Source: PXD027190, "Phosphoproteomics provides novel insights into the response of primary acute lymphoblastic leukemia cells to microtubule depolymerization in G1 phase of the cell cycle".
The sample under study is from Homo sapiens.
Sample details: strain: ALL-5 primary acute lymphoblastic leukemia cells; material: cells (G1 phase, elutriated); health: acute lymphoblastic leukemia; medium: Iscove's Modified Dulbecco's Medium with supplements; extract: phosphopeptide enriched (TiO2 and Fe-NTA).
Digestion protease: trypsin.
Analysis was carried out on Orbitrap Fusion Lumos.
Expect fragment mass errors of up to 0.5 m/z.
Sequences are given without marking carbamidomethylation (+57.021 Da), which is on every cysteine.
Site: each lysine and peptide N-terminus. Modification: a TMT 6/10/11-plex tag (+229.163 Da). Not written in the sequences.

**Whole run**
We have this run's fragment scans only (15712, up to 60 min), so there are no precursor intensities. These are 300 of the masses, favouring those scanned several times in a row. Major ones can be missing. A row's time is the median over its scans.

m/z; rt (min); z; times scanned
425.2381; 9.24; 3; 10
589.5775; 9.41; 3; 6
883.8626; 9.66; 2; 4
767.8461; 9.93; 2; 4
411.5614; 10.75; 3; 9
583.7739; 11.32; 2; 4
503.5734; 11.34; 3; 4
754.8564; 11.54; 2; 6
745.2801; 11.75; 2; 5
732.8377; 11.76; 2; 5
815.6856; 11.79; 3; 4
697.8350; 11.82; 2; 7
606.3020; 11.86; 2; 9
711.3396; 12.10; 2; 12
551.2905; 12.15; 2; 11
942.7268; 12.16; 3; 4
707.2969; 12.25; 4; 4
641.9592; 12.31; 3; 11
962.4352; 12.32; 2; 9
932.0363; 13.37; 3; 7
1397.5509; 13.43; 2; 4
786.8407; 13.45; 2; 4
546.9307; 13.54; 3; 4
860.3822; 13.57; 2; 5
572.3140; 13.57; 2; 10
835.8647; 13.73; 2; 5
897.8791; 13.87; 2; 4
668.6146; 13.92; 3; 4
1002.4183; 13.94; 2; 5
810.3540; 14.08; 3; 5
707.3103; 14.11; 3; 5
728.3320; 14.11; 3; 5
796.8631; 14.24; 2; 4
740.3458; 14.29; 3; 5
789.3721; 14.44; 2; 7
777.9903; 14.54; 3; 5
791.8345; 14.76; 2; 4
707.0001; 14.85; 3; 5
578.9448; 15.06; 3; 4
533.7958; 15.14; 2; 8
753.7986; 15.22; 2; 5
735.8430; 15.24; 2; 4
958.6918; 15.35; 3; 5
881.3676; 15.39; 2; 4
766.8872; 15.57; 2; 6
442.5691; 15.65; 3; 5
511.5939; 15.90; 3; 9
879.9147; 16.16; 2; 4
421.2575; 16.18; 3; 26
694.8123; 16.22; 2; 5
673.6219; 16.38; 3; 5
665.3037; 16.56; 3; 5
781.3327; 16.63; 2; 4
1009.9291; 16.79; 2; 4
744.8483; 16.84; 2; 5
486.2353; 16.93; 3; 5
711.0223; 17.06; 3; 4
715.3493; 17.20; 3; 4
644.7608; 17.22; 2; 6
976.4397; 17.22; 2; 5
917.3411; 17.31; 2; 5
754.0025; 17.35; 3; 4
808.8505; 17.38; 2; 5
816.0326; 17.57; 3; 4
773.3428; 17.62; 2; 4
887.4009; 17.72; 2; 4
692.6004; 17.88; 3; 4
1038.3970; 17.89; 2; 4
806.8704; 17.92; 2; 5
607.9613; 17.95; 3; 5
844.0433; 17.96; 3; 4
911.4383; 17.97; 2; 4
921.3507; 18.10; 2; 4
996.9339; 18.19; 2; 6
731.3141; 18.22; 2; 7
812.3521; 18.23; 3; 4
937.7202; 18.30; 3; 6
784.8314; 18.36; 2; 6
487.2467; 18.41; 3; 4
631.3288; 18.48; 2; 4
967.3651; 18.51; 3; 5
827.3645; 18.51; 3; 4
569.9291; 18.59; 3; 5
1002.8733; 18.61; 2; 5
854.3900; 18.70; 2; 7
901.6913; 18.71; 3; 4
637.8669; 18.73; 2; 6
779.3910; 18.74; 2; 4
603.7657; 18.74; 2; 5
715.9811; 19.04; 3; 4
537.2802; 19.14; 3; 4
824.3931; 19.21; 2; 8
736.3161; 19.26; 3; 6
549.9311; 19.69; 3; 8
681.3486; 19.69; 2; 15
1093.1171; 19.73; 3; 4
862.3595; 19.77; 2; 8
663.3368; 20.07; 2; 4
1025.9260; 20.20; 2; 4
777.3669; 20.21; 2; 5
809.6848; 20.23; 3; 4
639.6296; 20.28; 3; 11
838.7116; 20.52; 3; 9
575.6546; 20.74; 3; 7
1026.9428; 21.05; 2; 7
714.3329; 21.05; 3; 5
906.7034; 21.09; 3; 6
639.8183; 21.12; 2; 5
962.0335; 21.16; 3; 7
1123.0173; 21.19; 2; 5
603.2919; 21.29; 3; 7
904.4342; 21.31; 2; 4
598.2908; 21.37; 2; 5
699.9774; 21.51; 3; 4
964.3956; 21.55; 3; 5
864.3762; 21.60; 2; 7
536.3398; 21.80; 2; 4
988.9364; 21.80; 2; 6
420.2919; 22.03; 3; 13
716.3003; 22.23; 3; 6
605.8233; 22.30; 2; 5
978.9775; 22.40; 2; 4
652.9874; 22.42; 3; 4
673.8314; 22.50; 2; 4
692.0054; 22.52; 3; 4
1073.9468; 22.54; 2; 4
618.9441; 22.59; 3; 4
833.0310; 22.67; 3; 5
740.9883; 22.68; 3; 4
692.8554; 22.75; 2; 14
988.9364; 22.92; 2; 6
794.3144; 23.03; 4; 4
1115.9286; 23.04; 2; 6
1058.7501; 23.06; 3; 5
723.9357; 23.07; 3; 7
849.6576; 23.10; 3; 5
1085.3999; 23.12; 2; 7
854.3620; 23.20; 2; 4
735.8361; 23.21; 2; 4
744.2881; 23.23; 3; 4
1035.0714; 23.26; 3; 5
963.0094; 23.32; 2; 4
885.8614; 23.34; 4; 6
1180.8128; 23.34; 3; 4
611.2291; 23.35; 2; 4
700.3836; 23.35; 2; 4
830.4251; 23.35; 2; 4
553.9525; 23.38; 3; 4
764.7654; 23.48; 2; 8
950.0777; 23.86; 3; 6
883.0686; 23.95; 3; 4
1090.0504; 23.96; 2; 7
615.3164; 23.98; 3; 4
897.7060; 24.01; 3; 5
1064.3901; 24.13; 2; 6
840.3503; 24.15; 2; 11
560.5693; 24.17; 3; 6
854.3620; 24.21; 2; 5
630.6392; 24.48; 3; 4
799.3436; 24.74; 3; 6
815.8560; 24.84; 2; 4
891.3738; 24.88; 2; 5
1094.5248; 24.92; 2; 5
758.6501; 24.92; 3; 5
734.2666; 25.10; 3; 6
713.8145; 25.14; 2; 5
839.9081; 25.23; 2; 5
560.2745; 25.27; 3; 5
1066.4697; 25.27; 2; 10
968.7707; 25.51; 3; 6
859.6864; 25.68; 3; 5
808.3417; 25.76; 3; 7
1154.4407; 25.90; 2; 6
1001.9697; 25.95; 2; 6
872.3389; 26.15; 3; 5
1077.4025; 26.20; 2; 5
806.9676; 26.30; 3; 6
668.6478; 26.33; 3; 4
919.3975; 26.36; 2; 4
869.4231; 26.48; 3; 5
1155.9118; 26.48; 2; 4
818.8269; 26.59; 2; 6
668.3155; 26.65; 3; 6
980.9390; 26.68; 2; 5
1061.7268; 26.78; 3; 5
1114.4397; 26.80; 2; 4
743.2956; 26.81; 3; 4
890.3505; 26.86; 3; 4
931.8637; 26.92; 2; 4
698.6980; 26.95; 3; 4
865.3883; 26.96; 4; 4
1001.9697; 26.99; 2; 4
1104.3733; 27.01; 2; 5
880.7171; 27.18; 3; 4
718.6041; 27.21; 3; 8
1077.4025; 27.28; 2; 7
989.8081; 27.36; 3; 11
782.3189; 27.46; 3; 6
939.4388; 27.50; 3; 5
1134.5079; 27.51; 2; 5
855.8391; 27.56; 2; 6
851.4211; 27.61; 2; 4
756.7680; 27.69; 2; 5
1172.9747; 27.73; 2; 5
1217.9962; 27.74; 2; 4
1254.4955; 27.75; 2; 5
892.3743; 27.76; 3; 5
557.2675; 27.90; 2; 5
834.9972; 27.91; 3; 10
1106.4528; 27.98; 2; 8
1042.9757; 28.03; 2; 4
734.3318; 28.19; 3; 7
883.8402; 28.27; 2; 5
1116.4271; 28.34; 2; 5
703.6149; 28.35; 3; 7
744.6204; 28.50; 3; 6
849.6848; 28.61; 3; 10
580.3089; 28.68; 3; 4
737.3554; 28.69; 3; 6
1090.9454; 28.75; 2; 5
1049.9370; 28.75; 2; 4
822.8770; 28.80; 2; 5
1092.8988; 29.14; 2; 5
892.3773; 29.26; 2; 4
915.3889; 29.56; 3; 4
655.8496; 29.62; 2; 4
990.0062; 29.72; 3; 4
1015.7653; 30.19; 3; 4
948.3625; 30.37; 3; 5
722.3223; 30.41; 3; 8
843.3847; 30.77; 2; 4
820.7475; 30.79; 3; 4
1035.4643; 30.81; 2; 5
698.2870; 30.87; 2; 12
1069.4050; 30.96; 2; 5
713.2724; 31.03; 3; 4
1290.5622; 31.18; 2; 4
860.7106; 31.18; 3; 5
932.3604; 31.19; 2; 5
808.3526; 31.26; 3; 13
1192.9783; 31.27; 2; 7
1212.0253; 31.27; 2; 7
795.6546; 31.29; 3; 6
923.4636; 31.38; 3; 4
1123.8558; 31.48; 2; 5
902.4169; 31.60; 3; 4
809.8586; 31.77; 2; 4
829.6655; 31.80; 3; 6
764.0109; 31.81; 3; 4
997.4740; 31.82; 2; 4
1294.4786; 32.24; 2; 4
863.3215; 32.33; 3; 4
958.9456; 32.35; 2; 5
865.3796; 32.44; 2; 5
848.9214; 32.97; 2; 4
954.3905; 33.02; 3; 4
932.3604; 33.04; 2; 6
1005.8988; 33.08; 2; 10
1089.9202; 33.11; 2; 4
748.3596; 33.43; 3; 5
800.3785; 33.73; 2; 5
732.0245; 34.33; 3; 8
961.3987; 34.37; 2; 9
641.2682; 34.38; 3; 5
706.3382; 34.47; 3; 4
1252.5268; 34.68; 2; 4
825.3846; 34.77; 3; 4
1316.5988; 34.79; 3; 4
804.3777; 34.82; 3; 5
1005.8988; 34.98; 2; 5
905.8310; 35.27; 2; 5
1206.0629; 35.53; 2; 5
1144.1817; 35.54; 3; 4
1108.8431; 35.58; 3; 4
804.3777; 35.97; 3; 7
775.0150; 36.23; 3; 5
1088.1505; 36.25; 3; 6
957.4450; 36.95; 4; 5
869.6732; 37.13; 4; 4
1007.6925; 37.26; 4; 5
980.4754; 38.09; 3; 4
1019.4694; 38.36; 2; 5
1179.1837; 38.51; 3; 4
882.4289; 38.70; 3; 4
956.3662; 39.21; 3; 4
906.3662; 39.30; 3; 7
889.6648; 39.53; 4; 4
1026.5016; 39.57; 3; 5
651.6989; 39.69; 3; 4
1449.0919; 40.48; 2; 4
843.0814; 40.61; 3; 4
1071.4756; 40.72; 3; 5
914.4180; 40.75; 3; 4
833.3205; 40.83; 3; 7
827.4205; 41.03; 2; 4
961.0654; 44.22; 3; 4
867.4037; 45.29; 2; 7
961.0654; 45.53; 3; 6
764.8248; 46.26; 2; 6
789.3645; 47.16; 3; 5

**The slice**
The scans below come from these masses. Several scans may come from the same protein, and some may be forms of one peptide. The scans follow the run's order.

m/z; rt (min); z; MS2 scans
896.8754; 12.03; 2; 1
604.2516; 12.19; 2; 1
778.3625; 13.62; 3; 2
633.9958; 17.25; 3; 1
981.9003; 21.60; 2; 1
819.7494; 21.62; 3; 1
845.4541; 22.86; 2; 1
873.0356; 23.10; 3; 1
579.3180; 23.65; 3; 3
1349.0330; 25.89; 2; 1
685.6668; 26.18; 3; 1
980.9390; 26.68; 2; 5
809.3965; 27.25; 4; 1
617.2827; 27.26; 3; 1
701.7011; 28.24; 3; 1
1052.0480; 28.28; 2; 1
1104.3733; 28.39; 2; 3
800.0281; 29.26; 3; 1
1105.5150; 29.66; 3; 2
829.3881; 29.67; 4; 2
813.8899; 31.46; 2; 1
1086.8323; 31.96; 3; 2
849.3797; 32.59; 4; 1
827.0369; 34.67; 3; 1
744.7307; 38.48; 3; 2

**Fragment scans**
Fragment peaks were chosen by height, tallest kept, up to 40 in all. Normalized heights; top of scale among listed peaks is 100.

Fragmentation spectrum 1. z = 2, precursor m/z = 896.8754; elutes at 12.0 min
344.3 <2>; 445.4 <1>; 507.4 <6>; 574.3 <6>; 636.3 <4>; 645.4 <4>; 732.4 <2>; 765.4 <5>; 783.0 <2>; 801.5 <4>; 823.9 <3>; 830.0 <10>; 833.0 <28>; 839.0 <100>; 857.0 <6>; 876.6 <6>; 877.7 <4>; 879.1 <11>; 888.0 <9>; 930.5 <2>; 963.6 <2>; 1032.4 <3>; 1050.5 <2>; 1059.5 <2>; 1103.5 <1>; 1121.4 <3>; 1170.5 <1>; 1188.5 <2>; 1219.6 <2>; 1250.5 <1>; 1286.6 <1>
Fragment assignments:
507.4  y5
636.3  y6 +E
765.4  y7 +E
344.3  b1 +N
445.4  b2 +T
574.3  b3 +E
645.4  b4 +A
732.4  b5 +S
1286.6  b9
963.6  y9-H3PO4
1050.5  y10-H3PO4
1121.4  y11-H3PO4
1250.5  y12-H3PO4
801.5  b6-H3PO4
930.5  b7-H3PO4
1059.5  b8-H3PO4
1188.5  b9-H3PO4
888.0  precursor-H2O(2+)
Top candidate: NTEASS[Phospho]EEESSASR
Reliability: high

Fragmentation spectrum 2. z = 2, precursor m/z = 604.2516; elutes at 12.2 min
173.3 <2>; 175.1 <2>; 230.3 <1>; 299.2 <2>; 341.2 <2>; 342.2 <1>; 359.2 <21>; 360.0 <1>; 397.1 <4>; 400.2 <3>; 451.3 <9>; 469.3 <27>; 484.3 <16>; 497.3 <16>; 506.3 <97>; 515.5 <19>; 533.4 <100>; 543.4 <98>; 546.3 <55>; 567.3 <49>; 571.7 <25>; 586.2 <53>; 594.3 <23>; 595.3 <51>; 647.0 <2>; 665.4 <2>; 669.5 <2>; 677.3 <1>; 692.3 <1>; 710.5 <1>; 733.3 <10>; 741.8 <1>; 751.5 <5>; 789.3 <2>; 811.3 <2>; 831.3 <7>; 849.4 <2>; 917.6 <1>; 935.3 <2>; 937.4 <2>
Fragment assignments:
175.1  y1 +R
359.2  y3 +PS
543.4  y5 +PS
811.3  y7 +TS[Phospho]
397.1  b1 +S[Phospho]
400.2  b2-H3PO4
567.3  b3-H3PO4
647.0  b3-H2O
751.5  b5-H3PO4
831.3  b5-H2O
935.3  b7-H3PO4
595.3  precursor-H2O(2+)
Top candidate: S[Phospho]TS[Phospho]PSPSR
Reliability: very high

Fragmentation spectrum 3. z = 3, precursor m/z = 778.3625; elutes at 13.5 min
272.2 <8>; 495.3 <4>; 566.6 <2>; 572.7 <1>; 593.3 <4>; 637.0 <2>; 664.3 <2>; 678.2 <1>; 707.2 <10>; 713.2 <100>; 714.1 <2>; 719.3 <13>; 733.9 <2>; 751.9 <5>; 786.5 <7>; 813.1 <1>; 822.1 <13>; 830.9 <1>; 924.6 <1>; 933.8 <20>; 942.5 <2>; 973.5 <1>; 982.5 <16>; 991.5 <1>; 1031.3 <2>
Fragment assignments:
272.2  y2 +PR
593.3  y5 +PGS[Phospho]
664.3  y6 +A
637.0  b6(2+)
751.9  b8(2+) +TE
822.1  b10-H3PO4(2+)
982.5  b13-H3PO4(2+)
Top candidate: QHYQKETES[Phospho]APGS[Phospho]PR
Reliability: high
Not ruled out: QHYQKET[Phospho]ESAPGS[Phospho]PR - very low
Too few site-determining ions to place the modification firmly.

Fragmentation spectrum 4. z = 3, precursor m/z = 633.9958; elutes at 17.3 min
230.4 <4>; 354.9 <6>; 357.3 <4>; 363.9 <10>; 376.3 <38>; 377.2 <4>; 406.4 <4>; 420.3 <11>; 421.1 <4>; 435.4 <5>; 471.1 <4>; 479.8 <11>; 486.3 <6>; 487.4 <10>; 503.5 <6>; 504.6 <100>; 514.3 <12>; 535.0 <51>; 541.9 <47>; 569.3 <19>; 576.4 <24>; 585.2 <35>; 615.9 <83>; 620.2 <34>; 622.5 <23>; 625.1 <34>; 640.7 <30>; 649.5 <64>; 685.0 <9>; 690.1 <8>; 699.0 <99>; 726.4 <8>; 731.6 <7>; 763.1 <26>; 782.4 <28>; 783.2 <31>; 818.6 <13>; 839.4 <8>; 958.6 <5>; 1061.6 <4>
Fragment assignments:
376.3  y1 +K
504.6  y2 +Q
731.6  y4 +QV
818.6  y5 +S
1061.6  y6 +Y[Phospho]
726.4  b5
363.9  b5(2+)
839.4  b6 +L
420.3  b6(2+)
541.9  b7(2+) +Y[Phospho]
585.2  b8(2+) +S
649.5  b9(2+) +Q
699.0  b10(2+) +V
763.1  b11(2+) +Q
486.3  y2-H2O
487.4  y2-NH3
576.4  b8-H2O(2+)
690.1  b10-H2O(2+)
377.2  y1 iso1
Top candidate: SHNSALY[Phospho]SQVQK
Reliability: very high

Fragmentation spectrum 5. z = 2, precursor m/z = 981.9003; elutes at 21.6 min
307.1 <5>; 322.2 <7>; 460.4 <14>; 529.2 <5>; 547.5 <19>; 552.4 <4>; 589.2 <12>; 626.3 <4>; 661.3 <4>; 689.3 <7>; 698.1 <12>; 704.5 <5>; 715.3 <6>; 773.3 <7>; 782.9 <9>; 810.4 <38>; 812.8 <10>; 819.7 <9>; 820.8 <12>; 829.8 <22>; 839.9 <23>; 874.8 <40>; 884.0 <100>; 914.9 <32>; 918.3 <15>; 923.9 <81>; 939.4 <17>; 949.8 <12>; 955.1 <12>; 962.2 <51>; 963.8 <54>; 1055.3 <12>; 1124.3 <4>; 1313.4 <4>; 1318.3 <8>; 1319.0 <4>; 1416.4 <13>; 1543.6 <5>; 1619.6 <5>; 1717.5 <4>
Fragment assignments:
589.2  y5
704.5  y6 +D
1055.3  y9 +PSS[Phospho]
1416.4  y12 +PPS[Phospho]
460.4  b2 +TE
547.5  b3 +S
1717.5  b13
773.3  y7-H3PO4
1124.3  y10-H3PO4
1318.3  y12-H3PO4
529.2  b3-H2O
626.3  b4-H2O
810.4  b6-H3PO4
1619.6  b13-H3PO4
Top candidate: TESPPS[Phospho]PSS[Phospho]DVEDAR
Reliability: moderate
Not ruled out: TESPPS[Phospho]PS[Phospho]SDVEDAR - very low
Too few site-determining ions to place the modification firmly.

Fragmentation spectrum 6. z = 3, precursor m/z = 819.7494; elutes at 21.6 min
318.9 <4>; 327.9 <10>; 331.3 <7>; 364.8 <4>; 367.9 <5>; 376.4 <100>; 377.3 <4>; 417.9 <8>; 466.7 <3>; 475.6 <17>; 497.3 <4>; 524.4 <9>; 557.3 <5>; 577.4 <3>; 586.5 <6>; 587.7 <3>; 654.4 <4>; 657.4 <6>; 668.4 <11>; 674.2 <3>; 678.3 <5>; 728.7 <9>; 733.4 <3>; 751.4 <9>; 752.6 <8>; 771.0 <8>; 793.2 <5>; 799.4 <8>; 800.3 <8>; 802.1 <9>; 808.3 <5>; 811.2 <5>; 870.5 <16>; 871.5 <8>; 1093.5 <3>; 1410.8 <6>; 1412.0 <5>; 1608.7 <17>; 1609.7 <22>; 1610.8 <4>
Fragment assignments:
331.3  y2 +RR
557.3  y4 +PE
654.4  y5 +P
327.9  y5(2+)
751.4  y6 +P
376.4  y6(2+)
466.7  y7(2+) +T[Phospho]
524.4  y8(2+) +D
577.4  y16(3+)
586.5  b4
657.4  b5 +A
364.8  b6(2+) +A
799.4  b7 +A
870.5  b8 +A
1410.8  b14
733.4  y6-H2O
417.9  y7-H3PO4(2+)
1093.5  b21-H3PO4(2+)
475.6  y8-H3PO4(2+) or b9-H2O(2+)
871.5  b8 iso1
Top candidate: SAVVAAAAPASVADDT[Phospho]PPPERR
Reliability: very high

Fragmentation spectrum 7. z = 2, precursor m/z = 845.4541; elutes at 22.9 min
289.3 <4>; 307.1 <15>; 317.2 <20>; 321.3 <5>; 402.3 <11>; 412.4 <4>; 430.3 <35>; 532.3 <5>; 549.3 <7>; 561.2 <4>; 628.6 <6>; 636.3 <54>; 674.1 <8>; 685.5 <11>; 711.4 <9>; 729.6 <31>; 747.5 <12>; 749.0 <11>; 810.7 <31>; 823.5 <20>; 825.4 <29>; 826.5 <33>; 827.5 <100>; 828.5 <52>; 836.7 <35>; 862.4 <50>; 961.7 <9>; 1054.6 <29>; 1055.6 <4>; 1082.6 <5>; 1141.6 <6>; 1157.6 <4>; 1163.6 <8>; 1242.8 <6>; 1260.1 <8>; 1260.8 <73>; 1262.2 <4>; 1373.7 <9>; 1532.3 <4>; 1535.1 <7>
Fragment assignments:
549.3  y4
636.3  y5 +S
862.4  y7 +PE
961.7  y8 +V
1163.6  y10 +TT
1260.8  y11 +P
1373.7  y12 +L
317.2  b1 +S
430.3  b2 +L
729.6  b5 +PTT
1054.6  b8 +VPE
1141.6  b9 +S
321.3  y2-NH3
532.3  y4-NH3
412.4  b2-H2O
711.4  b5-H2O
289.3  a1
402.3  a2
836.7  precursor-H2O(2+)
1055.6  b8 iso1
Top candidate: SLPTTVPESPNYR
Reliability: very high

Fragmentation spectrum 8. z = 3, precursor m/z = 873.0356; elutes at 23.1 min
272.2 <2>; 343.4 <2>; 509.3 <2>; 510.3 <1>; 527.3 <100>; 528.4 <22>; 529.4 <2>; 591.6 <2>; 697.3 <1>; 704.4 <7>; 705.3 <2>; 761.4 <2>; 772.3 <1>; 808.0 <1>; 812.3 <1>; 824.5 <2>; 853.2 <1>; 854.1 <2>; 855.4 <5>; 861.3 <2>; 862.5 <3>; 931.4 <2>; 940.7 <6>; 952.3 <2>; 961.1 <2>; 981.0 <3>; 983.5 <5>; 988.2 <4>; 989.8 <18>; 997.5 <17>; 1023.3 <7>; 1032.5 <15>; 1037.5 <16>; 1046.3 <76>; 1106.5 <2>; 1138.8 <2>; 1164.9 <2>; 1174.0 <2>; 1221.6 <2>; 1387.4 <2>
Fragment assignments:
272.2  y2 +PR
343.4  y3 +A
527.3  y5 +PS
591.6  y11(2+)
704.4  b4
761.4  b5 +G
862.5  b6 +T
1221.6  b9 +DED
961.1  b15(2+)
989.8  b16(2+) +G
1046.3  b17(2+) +I
509.3  y5-H2O
940.7  b16-H3PO4(2+)
528.4  y5 iso1
705.3  b4 iso1
Top candidate: SNCLGTDEDSQDS[Phospho]SDGIPSAPR
Reliability: very low
Not ruled out: SNCLGTDEDS[Phospho]QDSSDGIPSAPR - very low; SNCLGTDEDSQDSS[Phospho]DGIPSAPR - very low
Too few site-determining ions to place the modification firmly.

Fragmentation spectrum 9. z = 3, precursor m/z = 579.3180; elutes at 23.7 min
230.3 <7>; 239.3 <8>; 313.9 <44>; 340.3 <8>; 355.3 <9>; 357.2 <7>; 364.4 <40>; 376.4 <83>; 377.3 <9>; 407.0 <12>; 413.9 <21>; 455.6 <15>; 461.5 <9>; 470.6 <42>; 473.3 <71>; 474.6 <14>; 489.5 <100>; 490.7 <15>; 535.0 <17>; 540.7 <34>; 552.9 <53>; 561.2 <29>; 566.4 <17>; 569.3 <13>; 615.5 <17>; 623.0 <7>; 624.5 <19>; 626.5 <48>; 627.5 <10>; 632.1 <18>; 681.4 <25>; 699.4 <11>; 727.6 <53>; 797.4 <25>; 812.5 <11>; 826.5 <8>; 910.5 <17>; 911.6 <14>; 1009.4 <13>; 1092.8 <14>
Fragment assignments:
376.4  y1 +K
489.5  y2 +L
626.5  y3 +H
727.6  y4 +T
364.4  y4(2+)
826.5  y5 +V
413.9  y5(2+)
470.6  y6(2+) +L
535.0  y7(2+) +E
357.2  y7(3+)
797.4  b5
910.5  b6 +L
1009.4  b7 +V
624.5  b9(2+) +TH
461.5  y6-H2O(2+)
473.3  b3-H3PO4
699.4  b5-H3PO4
812.5  b6-H3PO4
407.0  b6-H3PO4(2+)
615.5  b9-H2O(2+)
632.1  b10-H3PO4(2+)
313.9  y3(2+) or y6(3+)
377.3  y1 iso1
627.5  y3 iso1
Top candidate: SSS[Phospho]PELVTHLK
Reliability: low
Not ruled out: SS[Phospho]SPELVTHLK - very low; S[Phospho]SSPELVTHLK - very low
Too few site-determining ions to place the modification firmly.

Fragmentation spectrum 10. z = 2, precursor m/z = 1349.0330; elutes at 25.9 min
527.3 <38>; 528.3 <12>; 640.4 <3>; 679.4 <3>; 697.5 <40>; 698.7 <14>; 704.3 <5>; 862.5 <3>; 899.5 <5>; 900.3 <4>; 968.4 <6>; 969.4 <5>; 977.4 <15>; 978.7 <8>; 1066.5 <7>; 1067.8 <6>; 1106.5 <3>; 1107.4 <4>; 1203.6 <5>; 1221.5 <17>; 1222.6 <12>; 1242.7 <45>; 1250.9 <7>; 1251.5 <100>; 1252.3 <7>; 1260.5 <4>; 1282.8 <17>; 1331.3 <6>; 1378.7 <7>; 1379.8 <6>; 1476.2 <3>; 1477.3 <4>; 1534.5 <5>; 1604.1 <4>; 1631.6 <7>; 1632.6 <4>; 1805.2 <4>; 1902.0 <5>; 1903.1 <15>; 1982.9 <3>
Fragment assignments:
527.3  y5
640.4  y6 +I
697.5  y7 +G
899.5  y9 +SD
1066.5  y10 +S[Phospho]
704.3  b4
862.5  b6 +GT
977.4  b7 +D
1106.5  b8 +E
1221.5  b9 +D
1631.6  b12 +S[Phospho]QD
679.4  y7-H2O
968.4  y10-H3PO4
1378.7  y13-H3PO4
1203.6  b9-H2O
528.3  y5 iso1
698.7  y7 iso1
1222.6  b9 iso1
1379.8  y13-H3PO4 iso1
1632.6  b12 iso1
Top candidate: SNCLGTDEDS[Phospho]QDS[Phospho]SDGIPSAPR
Reliability: high
Not ruled out: SNCLGTDEDS[Phospho]QDSS[Phospho]DGIPSAPR - very low
Too few site-determining ions to place the modification firmly.

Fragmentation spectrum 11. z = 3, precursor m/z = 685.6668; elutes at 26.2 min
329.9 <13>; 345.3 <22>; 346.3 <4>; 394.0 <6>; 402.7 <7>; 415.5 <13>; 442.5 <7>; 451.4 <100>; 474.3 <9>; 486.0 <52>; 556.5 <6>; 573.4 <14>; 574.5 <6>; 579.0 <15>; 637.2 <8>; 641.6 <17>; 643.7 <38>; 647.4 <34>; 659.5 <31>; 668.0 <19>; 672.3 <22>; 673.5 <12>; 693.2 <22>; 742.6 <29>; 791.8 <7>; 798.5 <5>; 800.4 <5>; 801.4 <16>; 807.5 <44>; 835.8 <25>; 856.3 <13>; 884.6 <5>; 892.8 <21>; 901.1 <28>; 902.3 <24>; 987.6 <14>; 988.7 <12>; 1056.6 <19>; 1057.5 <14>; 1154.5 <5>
Fragment assignments:
345.3  y3 +GLR
474.3  y4 +E
573.4  y5 +V
672.3  y6 +V
801.4  y7 +E
987.6  y8 +W
1154.5  y9 +S[Phospho]
415.5  b2 +QG
329.9  b4(2+) +SR
394.0  b5(2+) +Q
451.4  b6(2+) +D
791.8  b11(2+)
856.3  b12(2+) +E
1056.6  y9-H3PO4
800.4  y14-H3PO4(2+)
579.0  b8-H3PO4(2+)
643.7  b9-H3PO4(2+)
693.2  b10-H3PO4(2+)
742.6  b11-H3PO4(2+)
835.8  b13-H3PO4(2+)
574.5  y5 iso1
1057.5  y9-H3PO4 iso1
Top candidate: QGSRQDS[Phospho]WEVVEGLR
Reliability: very high

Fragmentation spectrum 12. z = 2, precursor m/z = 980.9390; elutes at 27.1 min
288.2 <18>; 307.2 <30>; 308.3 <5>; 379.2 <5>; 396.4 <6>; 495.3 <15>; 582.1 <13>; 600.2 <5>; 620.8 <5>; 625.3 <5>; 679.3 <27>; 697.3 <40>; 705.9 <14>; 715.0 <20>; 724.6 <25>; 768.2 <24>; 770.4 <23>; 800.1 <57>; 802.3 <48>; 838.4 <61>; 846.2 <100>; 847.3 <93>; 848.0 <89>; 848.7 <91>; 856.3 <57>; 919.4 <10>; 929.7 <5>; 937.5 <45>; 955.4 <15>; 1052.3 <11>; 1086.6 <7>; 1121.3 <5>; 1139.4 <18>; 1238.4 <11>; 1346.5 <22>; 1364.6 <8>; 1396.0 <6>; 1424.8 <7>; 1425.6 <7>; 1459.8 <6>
Fragment assignments: no assignments
Top candidate: not identified

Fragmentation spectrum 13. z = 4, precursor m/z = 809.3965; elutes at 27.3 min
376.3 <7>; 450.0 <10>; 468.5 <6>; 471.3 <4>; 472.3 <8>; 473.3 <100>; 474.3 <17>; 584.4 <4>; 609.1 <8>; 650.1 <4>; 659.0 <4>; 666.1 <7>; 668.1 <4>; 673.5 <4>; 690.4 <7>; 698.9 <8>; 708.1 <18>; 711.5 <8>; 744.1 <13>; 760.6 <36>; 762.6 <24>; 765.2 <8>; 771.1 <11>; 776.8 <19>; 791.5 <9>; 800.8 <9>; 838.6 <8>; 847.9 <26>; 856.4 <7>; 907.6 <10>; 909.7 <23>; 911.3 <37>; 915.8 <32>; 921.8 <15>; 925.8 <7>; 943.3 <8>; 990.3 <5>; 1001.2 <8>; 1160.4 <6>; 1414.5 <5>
Fragment assignments:
376.3  y1 +K
473.3  y2 +P
673.5  y4 +SL
450.0  y6(2+) +PQ
609.1  y9(2+) +GCT
690.4  y10(2+) +Y
762.6  y12(2+) +GS
911.3  y15(2+) +PTV
990.3  y17(2+) +GT
943.3  b7
1414.5  b12
471.3  b3-H3PO4
584.4  b4-H3PO4
1001.2  b18-H2O(2+)
847.9  b15-H2O(2+) or b15-NH3(2+)
474.3  y2 iso1
Top candidate: TAS[Phospho]ISSSPSEGTPTVGSYGCTPQSLPK
Reliability: low
Not ruled out: TASISSS[Phospho]PSEGTPTVGSYGCTPQSLPK - very low; T[Phospho]ASISSSPSEGTPTVGSYGCTPQSLPK - very low; TASIS[Phospho]SSPSEGTPTVGSYGCTPQSLPK - very low
Too few site-determining ions to place the modification firmly.

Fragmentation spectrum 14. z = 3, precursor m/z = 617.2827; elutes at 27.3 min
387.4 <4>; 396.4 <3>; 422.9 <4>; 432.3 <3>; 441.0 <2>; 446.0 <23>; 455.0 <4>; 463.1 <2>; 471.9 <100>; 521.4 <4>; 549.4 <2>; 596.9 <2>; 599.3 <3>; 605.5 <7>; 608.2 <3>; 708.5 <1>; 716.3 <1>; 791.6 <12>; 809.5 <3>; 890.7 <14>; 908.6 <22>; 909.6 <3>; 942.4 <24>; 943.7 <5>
Fragment assignments:
549.4  y4
716.3  y5 +S[Phospho]
942.4  y7 +PE
471.9  y7(2+)
521.4  y8(2+) +V
708.5  b4
809.5  b5 +T
908.6  b6 +V
422.9  y7-H3PO4(2+)
791.6  b5-H2O
446.0  b6-H2O(2+)
909.6  b6 iso1
Top candidate: S[Phospho]LPTTVPES[Phospho]PNYR
Reliability: high
Not ruled out: SLPT[Phospho]TVPES[Phospho]PNYR - very low
Too few site-determining ions to place the modification firmly.

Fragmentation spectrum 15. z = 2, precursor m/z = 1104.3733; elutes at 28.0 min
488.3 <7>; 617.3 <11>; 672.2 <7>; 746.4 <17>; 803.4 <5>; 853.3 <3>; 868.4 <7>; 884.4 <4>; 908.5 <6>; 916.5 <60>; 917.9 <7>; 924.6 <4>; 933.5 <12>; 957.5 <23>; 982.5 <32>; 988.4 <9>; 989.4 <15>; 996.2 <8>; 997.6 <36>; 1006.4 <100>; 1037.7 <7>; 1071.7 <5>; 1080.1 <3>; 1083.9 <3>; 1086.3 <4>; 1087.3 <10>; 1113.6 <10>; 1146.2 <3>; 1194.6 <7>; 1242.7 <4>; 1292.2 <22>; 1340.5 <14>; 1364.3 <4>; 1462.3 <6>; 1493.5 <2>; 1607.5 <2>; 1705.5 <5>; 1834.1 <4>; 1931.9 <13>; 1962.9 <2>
Fragment assignments: no assignments
Top candidate: no confident match

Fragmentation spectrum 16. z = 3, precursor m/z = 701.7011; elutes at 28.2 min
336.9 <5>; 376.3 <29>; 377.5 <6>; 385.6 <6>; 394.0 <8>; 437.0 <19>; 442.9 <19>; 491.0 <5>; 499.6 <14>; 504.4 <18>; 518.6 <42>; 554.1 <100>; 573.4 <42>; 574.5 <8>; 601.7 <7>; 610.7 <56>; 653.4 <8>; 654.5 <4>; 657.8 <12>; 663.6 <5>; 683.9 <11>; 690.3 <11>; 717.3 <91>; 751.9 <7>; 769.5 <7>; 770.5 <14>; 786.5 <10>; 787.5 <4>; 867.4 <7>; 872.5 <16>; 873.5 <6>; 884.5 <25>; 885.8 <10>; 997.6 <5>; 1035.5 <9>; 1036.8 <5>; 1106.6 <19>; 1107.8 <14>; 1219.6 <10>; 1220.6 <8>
Fragment assignments:
376.3  y1 +K
504.4  y2 +Q
770.5  y4 +VS[Phospho]
385.6  y4(2+)
884.5  y5 +N
442.9  y5(2+)
997.6  y6 +I
499.6  y6(2+)
872.5  b7
437.0  b7(2+)
1035.5  b8 +Y
518.6  b8(2+)
1106.6  b9 +A
554.1  b9(2+)
1219.6  b10 +I
610.7  b10(2+)
717.3  b12(2+) +NV
573.4  y3-H3PO4
653.4  y3-H2O
336.9  y4-H3PO4(2+)
786.5  y5-H3PO4
867.4  y5-NH3
394.0  y5-H3PO4(2+)
377.5  y1 iso1
574.5  y3-H3PO4 iso1
654.5  y3-H2O iso1
787.5  y5-H3PO4 iso1
873.5  b7 iso1
1220.6  b10 iso1
Top candidate: VDGSVNAYAINVS[Phospho]QK
Reliability: very high

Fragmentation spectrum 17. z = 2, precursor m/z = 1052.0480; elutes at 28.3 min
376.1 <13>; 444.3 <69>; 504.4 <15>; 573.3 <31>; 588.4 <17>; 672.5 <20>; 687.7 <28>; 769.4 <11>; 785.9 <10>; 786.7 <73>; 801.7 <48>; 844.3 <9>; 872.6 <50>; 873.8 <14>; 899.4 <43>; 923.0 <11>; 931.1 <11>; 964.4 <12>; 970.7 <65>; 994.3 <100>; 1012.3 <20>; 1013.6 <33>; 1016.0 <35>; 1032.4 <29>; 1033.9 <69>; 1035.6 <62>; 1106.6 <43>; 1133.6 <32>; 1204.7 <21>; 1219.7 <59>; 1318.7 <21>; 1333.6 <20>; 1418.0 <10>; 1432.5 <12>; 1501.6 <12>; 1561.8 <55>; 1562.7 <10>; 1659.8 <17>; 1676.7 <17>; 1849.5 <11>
The same neutral mass as scan 16, at another charge and at about the same time. Recurring here: scan 16's b7, b8, b9, b10, y1 and y2.
Fragment assignments:
376.1  y1 +K
504.4  y2 +Q
1659.8  y13
444.3  b2 +VD
588.4  b4 +GS
687.7  b5 +V
872.6  b7 +NA
1035.6  b8 +Y
1106.6  b9 +A
1219.7  b10 +I
1333.6  b11 +N
573.3  y3-H3PO4
672.5  y4-H3PO4
786.7  y5-H3PO4
899.4  y6-H3PO4
970.7  y7-H3PO4
1133.6  y8-H3PO4
1204.7  y9-H3PO4
1318.7  y10-H3PO4
1418.0  y11-H3PO4
1561.8  y13-H3PO4
1501.6  b13-H3PO4
801.7  b6 or y12(2+)
1562.7  y13-H3PO4 iso1
Top candidate: VDGSVNAYAINVS[Phospho]QK
Reliability: very high

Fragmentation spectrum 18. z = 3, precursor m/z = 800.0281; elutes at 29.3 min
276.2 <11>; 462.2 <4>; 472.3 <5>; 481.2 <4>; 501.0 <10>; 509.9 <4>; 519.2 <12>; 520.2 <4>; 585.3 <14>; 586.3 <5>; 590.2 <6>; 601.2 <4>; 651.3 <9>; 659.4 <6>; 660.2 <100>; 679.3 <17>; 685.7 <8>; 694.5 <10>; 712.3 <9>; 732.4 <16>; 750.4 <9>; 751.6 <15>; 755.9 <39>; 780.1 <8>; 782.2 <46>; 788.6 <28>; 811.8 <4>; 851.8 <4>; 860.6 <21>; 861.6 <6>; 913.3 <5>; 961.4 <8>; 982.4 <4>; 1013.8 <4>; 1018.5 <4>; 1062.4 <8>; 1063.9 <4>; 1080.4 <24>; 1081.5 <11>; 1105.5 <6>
Fragment assignments:
276.2  y2 +TR
462.2  y4 +GE
519.2  y5 +G
679.3  y6 +C
913.3  y8 +FS
1080.4  y9 +S[Phospho]
590.2  y10(2+) +V
472.3  b2 +QN
585.3  b3 +L
732.4  b4 +F
961.4  b6 +QT
1018.5  b7 +G
1105.5  b8 +S
660.2  b10(2+) +NV
982.4  y9-H3PO4
601.2  b9-H2O(2+)
694.5  b11-H3PO4(2+)
1063.9  b18-H3PO4(2+)
651.3  b10-H2O(2+) or b10-NH3(2+)
860.6  b13(2+) or b5
520.2  y5 iso1
586.3  b3 iso1
Top candidate: QNLFQTGSNVS[Phospho]FSCGGETR
Reliability: high
Not ruled out: QNLFQTGSNVSFS[Phospho]CGGETR - very low
Too few site-determining ions to place the modification firmly.

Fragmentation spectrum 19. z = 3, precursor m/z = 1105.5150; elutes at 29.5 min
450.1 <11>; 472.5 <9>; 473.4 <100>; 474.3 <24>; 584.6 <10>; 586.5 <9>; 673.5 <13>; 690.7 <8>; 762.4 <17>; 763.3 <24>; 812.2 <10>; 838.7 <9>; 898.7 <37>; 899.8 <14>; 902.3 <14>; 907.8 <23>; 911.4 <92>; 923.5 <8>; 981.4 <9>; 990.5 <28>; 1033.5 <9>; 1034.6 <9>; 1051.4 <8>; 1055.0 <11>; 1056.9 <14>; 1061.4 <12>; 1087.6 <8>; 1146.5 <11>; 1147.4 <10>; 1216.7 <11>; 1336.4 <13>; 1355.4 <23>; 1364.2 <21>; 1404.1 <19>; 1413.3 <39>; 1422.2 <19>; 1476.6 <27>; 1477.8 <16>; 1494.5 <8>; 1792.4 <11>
Fragment assignments:
473.4  y2 +PK
586.5  y3 +L
673.5  y4 +S
898.7  y6 +PQ
450.1  y6(2+)
1216.7  y9 +GCT
762.4  y12(2+) +GSY
812.2  y13(2+) +V
911.4  y15(2+) +PT
990.5  y17(2+) +GT
1146.5  y20(2+) +PSE
1336.4  b10
1494.5  b12 +GT
1476.6  b12-H2O
474.3  y2 iso1
899.8  y6 iso1
Top candidate: TASIS[Phospho]SS[Phospho]PSEGTPTVGSYGCTPQSLPK
Reliability: very low
Not ruled out: TAS[Phospho]ISSS[Phospho]PSEGTPTVGSYGCTPQSLPK - very low; TASISS[Phospho]S[Phospho]PSEGTPTVGSYGCTPQSLPK - very low; TASIS[Phospho]S[Phospho]SPSEGTPTVGSYGCTPQSLPK - very low
Too few site-determining ions to place the modification firmly.

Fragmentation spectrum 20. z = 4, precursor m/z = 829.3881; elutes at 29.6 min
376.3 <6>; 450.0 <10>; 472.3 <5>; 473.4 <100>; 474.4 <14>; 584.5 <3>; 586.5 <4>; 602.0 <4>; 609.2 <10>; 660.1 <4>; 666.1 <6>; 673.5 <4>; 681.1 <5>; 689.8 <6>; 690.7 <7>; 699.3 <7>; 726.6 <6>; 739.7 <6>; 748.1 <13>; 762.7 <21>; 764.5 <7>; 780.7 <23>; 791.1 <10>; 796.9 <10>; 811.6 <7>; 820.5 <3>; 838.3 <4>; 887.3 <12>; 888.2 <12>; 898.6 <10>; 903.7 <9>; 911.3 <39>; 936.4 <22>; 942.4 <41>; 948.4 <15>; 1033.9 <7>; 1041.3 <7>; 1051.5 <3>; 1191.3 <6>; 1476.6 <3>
Fragment assignments:
376.3  y1 +K
473.4  y2 +P
586.5  y3 +L
673.5  y4 +S
898.6  y6 +PQ
450.0  y6(2+)
609.2  y9(2+) +GCT
690.7  y10(2+) +Y
762.7  y12(2+) +GS
911.3  y15(2+) +PTV
584.5  b4-H2O
1476.6  b12-H2O
887.3  b15-H2O(2+)
474.4  y2 iso1
Top candidate: TASISS[Phospho]S[Phospho]PSEGTPTVGSYGCTPQSLPK
Reliability: very low
Not ruled out: TASIS[Phospho]SS[Phospho]PSEGTPTVGSYGCTPQSLPK - very low; TASISSS[Phospho]PS[Phospho]EGTPTVGSYGCTPQSLPK - very low; TAS[Phospho]ISSS[Phospho]PSEGTPTVGSYGCTPQSLPK - very low
Too few site-determining ions to place the modification firmly.

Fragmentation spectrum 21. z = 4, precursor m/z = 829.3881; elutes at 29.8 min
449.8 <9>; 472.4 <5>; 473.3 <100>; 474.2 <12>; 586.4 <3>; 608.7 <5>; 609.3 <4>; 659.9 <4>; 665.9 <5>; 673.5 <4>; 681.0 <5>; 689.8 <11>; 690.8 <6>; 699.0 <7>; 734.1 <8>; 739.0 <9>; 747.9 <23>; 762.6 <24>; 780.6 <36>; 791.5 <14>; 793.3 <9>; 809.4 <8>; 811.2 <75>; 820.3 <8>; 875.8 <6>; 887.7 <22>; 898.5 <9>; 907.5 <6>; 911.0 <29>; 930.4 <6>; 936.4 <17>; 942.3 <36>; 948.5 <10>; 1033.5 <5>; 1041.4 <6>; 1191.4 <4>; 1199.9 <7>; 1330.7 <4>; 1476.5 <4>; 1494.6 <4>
Fragment assignments:
473.3  y2 +PK
586.4  y3 +L
673.5  y4 +S
898.5  y6 +PQ
449.8  y6(2+)
734.1  y11(2+)
762.6  y12(2+) +G
911.0  y15(2+) +PTV
1494.6  b12
1476.5  b12-H2O
875.8  b16-H3PO4(2+)
474.2  y2 iso1
Top candidate: TASISS[Phospho]S[Phospho]PSEGTPTVGSYGCTPQSLPK
Reliability: very low
Not ruled out: TASISSS[Phospho]PS[Phospho]EGTPTVGSYGCTPQSLPK - very low; TAS[Phospho]ISSS[Phospho]PSEGTPTVGSYGCTPQSLPK - very low; TASIS[Phospho]SS[Phospho]PSEGTPTVGSYGCTPQSLPK - very low
Too few site-determining ions to place the modification firmly.

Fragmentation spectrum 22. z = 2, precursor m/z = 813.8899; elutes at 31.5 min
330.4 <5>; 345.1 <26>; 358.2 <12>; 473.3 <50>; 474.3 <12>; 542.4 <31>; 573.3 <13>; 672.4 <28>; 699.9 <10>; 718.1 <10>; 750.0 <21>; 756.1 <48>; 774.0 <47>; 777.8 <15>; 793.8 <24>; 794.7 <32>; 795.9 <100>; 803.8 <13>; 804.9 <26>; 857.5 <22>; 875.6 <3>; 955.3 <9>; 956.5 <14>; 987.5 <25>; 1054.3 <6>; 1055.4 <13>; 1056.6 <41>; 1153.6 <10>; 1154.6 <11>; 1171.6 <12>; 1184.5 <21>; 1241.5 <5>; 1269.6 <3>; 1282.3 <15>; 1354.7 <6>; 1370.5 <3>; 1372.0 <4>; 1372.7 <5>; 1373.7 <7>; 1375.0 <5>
Relative to scan 11, the neutral mass is about 428.21 Da lighter. Shared peaks include scan 11's y3, y5, y6, y8 and y9.
Fragment assignments:
345.1  y3 +GLR
573.3  y5 +VE
672.4  y6 +V
987.5  y8 +WE
1154.6  y9 +S[Phospho]
1269.6  y10 +D
358.2  b1 +Q
473.3  b2 +D
955.3  b5 +S[Phospho]WE
1054.3  b6 +V
1153.6  b7 +V
1056.6  y9-H3PO4
1171.6  y10-H3PO4
542.4  b3-H3PO4
857.5  b5-H3PO4
956.5  b6-H3PO4
1055.4  b7-H3PO4
1184.5  b8-H3PO4
1241.5  b9-H3PO4
1354.7  b10-H3PO4
330.4  a1
804.9  precursor-H2O(2+)
Top candidate: QDS[Phospho]WEVVEGLR
Reliability: very high

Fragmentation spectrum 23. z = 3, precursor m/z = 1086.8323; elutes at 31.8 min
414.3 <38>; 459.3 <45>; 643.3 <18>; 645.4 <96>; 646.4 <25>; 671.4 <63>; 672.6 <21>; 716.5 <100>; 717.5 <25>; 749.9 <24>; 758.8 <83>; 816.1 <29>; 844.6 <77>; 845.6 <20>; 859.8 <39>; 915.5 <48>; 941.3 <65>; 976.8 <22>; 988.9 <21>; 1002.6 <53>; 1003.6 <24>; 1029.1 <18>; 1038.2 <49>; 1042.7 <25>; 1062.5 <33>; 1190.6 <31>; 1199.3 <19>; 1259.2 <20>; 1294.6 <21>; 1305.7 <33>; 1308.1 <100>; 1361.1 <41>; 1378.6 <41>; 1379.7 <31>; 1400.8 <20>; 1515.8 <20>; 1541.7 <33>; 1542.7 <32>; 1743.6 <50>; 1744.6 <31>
Fragment assignments:
459.3  y4
645.4  y6 +GE
716.5  y7 +A
844.6  y8 +Q
915.5  y9 +A
1002.6  y10 +S
1190.6  y12 +ST
1305.7  y13 +D
1515.8  y15 +PL
758.8  y15(2+)
816.1  y16(2+) +D
859.8  y17(2+) +S
941.3  y18(2+) +Y
1294.6  y24(2+)
414.3  b2 +IA
671.4  b4 +PC
1378.6  b10
1541.7  b11 +Y
1308.1  b22(2+)
1400.8  b24(2+) +GE
1199.3  b20-H2O(2+)
988.9  y19-NH3(2+) or y19-H2O(2+)
646.4  y6 iso1
717.5  y7 iso1
845.6  y8 iso1
1003.6  y10 iso1
1379.7  b10 iso1
Top candidate: IAPCPS[Phospho]QDSLYSDPLDSTSAQAGEGVQR
Reliability: low
Not ruled out: IAPCPSQDS[Phospho]LYSDPLDSTSAQAGEGVQR - very low
Too few site-determining ions to place the modification firmly.

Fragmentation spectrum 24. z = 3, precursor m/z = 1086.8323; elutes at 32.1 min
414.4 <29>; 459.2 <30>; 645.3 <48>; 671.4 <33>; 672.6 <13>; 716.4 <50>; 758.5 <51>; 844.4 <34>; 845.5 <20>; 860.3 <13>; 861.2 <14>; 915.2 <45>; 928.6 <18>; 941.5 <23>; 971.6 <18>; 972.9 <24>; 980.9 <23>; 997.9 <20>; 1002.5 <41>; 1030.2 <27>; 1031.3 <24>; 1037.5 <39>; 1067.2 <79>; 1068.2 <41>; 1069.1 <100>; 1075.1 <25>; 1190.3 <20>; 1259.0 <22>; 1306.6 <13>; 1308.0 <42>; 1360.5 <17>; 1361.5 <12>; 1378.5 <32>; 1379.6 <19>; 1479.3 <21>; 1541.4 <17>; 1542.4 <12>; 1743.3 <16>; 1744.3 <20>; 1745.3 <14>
Fragment assignments:
459.2  y4
645.3  y6 +GE
716.4  y7 +A
844.4  y8 +Q
915.2  y9 +A
1002.5  y10 +S
1190.3  y12 +ST
758.5  y15(2+) +PLD
997.9  y19(2+)
414.4  b2 +IA
671.4  b4 +PC
1378.5  b10
1308.0  b22(2+)
1360.5  b10-H2O
928.6  b15-H3PO4(2+)
1259.0  b22-H3PO4(2+)
845.5  y8 iso1
1361.5  b10-H2O iso1
1379.6  b10 iso1
Top candidate: IAPCPS[Phospho]QDSLYSDPLDSTSAQAGEGVQR
Reliability: low
Not ruled out: IAPCPSQDS[Phospho]LYSDPLDSTSAQAGEGVQR - very low; IAPCPSQDSLYS[Phospho]DPLDSTSAQAGEGVQR - very low
Too few site-determining ions to place the modification firmly.

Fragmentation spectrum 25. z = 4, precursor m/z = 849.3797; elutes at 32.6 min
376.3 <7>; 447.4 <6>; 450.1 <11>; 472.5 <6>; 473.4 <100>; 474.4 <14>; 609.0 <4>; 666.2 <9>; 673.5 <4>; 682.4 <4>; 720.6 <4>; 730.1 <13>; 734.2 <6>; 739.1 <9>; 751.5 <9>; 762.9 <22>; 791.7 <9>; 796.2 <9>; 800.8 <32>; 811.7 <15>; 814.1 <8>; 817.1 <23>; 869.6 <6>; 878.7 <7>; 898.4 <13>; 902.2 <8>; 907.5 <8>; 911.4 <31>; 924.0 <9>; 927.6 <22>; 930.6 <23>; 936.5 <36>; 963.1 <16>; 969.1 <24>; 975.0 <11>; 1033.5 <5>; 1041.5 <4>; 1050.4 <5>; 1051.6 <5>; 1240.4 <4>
Fragment assignments:
376.3  y1 +K
473.4  y2 +P
673.5  y4 +SL
898.4  y6 +PQ
450.1  y6(2+)
609.0  y9(2+) +GCT
734.2  y11(2+) +SY
911.4  y15(2+)
682.4  b4
902.2  y15-H2O(2+)
751.5  b5-H3PO4
927.6  b15-H2O(2+)
936.5  b6 or b15(2+)
474.4  y2 iso1
Top candidate: TAS[Phospho]IS[Phospho]SS[Phospho]PSEGTPTVGSYGCTPQSLPK
Reliability: very low
Not ruled out: TASIS[Phospho]SS[Phospho]PSEGT[Phospho]PTVGSYGCTPQSLPK - very low; TAS[Phospho]ISS[Phospho]S[Phospho]PSEGTPTVGSYGCTPQSLPK - very low; T[Phospho]ASIS[Phospho]SS[Phospho]PSEGTPTVGSYGCTPQSLPK - very low
Too few site-determining ions to place the modification firmly.

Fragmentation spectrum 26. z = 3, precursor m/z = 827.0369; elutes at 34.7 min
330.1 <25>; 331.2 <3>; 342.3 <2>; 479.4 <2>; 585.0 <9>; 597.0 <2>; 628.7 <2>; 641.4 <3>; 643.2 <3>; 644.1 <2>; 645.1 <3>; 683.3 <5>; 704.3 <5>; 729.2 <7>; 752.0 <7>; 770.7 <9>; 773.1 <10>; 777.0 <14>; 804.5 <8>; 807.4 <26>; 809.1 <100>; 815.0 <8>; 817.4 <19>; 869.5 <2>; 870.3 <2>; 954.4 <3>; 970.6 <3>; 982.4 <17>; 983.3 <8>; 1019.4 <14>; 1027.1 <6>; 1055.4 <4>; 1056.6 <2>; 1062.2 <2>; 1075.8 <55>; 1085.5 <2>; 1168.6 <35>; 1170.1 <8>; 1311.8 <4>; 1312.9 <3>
Fragment assignments:
330.1  y3 +PIT
970.6  y9
1085.5  y10 +D
1311.8  y12 +PE
1055.4  b9
1168.6  b10 +L
1019.4  b18(2+)
1075.8  b19(2+) +I
1056.6  b9 iso1
1312.9  y12 iso1
Top candidate: ATGEGGAS[Phospho]DLPEDPDEDAIPIT
Reliability: high

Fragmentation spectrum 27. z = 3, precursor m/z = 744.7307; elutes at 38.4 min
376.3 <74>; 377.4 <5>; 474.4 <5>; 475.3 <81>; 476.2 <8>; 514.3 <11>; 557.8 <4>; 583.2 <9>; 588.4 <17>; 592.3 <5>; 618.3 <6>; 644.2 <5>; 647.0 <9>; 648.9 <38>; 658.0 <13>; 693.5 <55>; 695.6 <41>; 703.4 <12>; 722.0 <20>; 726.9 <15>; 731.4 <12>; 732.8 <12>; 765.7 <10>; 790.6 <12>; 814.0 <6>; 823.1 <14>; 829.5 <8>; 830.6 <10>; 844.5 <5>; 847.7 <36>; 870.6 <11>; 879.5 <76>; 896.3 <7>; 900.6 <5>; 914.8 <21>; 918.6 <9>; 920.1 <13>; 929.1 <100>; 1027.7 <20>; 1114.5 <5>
Fragment assignments:
376.3  y1 +K
475.3  y2 +V
588.4  y3 +I
703.4  y4 +D
790.6  y5 +S
847.7  y6 +G
918.6  y7 +A
514.3  b7(2+)
1114.5  b8 +S
557.8  b8(2+)
658.0  b10(2+) +SL
693.5  b11(2+) +A
722.0  b12(2+) +G
765.7  b13(2+) +S
823.1  b14(2+) +D
879.5  b15(2+) +I
929.1  b16(2+) +V
829.5  y6-H2O
900.6  y7-H2O
592.3  b9-H2O(2+)
648.9  b10-H2O(2+)
644.2  b11-H3PO4(2+)
814.0  b14-H2O(2+)
830.6  b15-H3PO4(2+)
870.6  b15-H2O(2+)
920.1  b16-H2O(2+)
377.4  y1 iso1
476.2  y2 iso1
Top candidate: SSS[Phospho]ETILSSLAGSDIVK
Reliability: low
Not ruled out: SS[Phospho]SETILSSLAGSDIVK - very low; S[Phospho]SSETILSSLAGSDIVK - very low; SSSET[Phospho]ILSSLAGSDIVK - very low
Too few site-determining ions to place the modification firmly.

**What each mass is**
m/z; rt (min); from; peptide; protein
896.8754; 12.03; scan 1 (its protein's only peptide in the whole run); NTEASS[Phospho]EEESSASR; KDM4C (rests on one peptide)
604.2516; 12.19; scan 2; S[Phospho]TS[Phospho]PSPSR; SNRNP27 (or a close relative)
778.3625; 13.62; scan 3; QHYQKETES[Phospho]APGS[Phospho]PR (site uncertain); LARP1
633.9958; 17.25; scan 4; SHNSALY[Phospho]SQVQK; DOK1
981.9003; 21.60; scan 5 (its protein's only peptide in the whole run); TESPPS[Phospho]PSS[Phospho]DVEDAR (site uncertain); LZTS2 (rests on one peptide)
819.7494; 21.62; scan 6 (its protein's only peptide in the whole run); SAVVAAAAPASVADDT[Phospho]PPPERR; CXXC5 (rests on one peptide)
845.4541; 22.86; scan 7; SLPTTVPESPNYR; LARP1
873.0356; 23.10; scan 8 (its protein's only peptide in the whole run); SNCLGTDEDSQDS[Phospho]SDGIPSAPR (site uncertain); KAT5 (rests on one peptide)
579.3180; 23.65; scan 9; SSS[Phospho]PELVTHLK (site uncertain); ARHGAP1
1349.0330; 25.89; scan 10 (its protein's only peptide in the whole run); SNCLGTDEDS[Phospho]QDS[Phospho]SDGIPSAPR (site uncertain); KAT5 (rests on one peptide)
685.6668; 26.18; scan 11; QGSRQDS[Phospho]WEVVEGLR; OSBPL3
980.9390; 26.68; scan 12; unassigned; -
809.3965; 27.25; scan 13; TAS[Phospho]ISSSPSEGTPTVGSYGCTPQSLPK (site uncertain); LARP1
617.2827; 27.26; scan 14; S[Phospho]LPTTVPES[Phospho]PNYR (site uncertain); LARP1
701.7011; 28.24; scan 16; VDGSVNAYAINVS[Phospho]QK; SNRNP27
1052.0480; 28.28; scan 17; VDGSVNAYAINVS[Phospho]QK; SNRNP27
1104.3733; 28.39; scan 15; unassigned; -
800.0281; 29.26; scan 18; QNLFQTGSNVS[Phospho]FSCGGETR (site uncertain); OSBPL3
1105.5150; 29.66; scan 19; TASIS[Phospho]SS[Phospho]PSEGTPTVGSYGCTPQSLPK (only a guess); LARP1, if the peptide is right
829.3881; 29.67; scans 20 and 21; TASISS[Phospho]S[Phospho]PSEGTPTVGSYGCTPQSLPK (only a guess); LARP1, if the peptide is right
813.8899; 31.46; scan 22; QDS[Phospho]WEVVEGLR; OSBPL3
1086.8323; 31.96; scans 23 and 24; IAPCPS[Phospho]QDSLYSDPLDSTSAQAGEGVQR (site uncertain); DOK1
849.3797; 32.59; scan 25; TAS[Phospho]IS[Phospho]SS[Phospho]PSEGTPTVGSYGCTPQSLPK (only a guess); LARP1, if the peptide is right
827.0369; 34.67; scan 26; ATGEGGAS[Phospho]DLPEDPDEDAIPIT; RNF113A
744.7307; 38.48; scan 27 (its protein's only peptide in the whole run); SSS[Phospho]ETILSSLAGSDIVK (site uncertain); CDR2 (rests on one peptide)

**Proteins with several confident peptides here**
- Scans 2, 16 and 17: 2 peptides of U4/U6.U5 small nuclear ribonucleoprotein 27 kDa protein (SNRNP27, Q8WVK2). These scans cover residues 59-66 and 120-134 of its 155 residues. 1 of the peptides could also come from a close relative.
- Scans 3, 7, 13 and 14: 3 peptides of La-related protein 1 (LARP1, Q6PKG0). These scans cover residues 509-523, 766-778 and 845-871 of its 1096 residues. Scans 19, 20, 21 and 25 may belong here too.
- Scans 4, 23 and 24: 2 peptides of Docking protein 1 (DOK1, Q99704). These scans cover residues 305-332 and 443-454 of its 481 residues.
- Scans 11, 18 and 22: 3 peptides of Oxysterol-binding protein-related protein 3 (OSBPL3, Q9H4L5). These scans cover residues 28-42 and 190-208 of its 887 residues.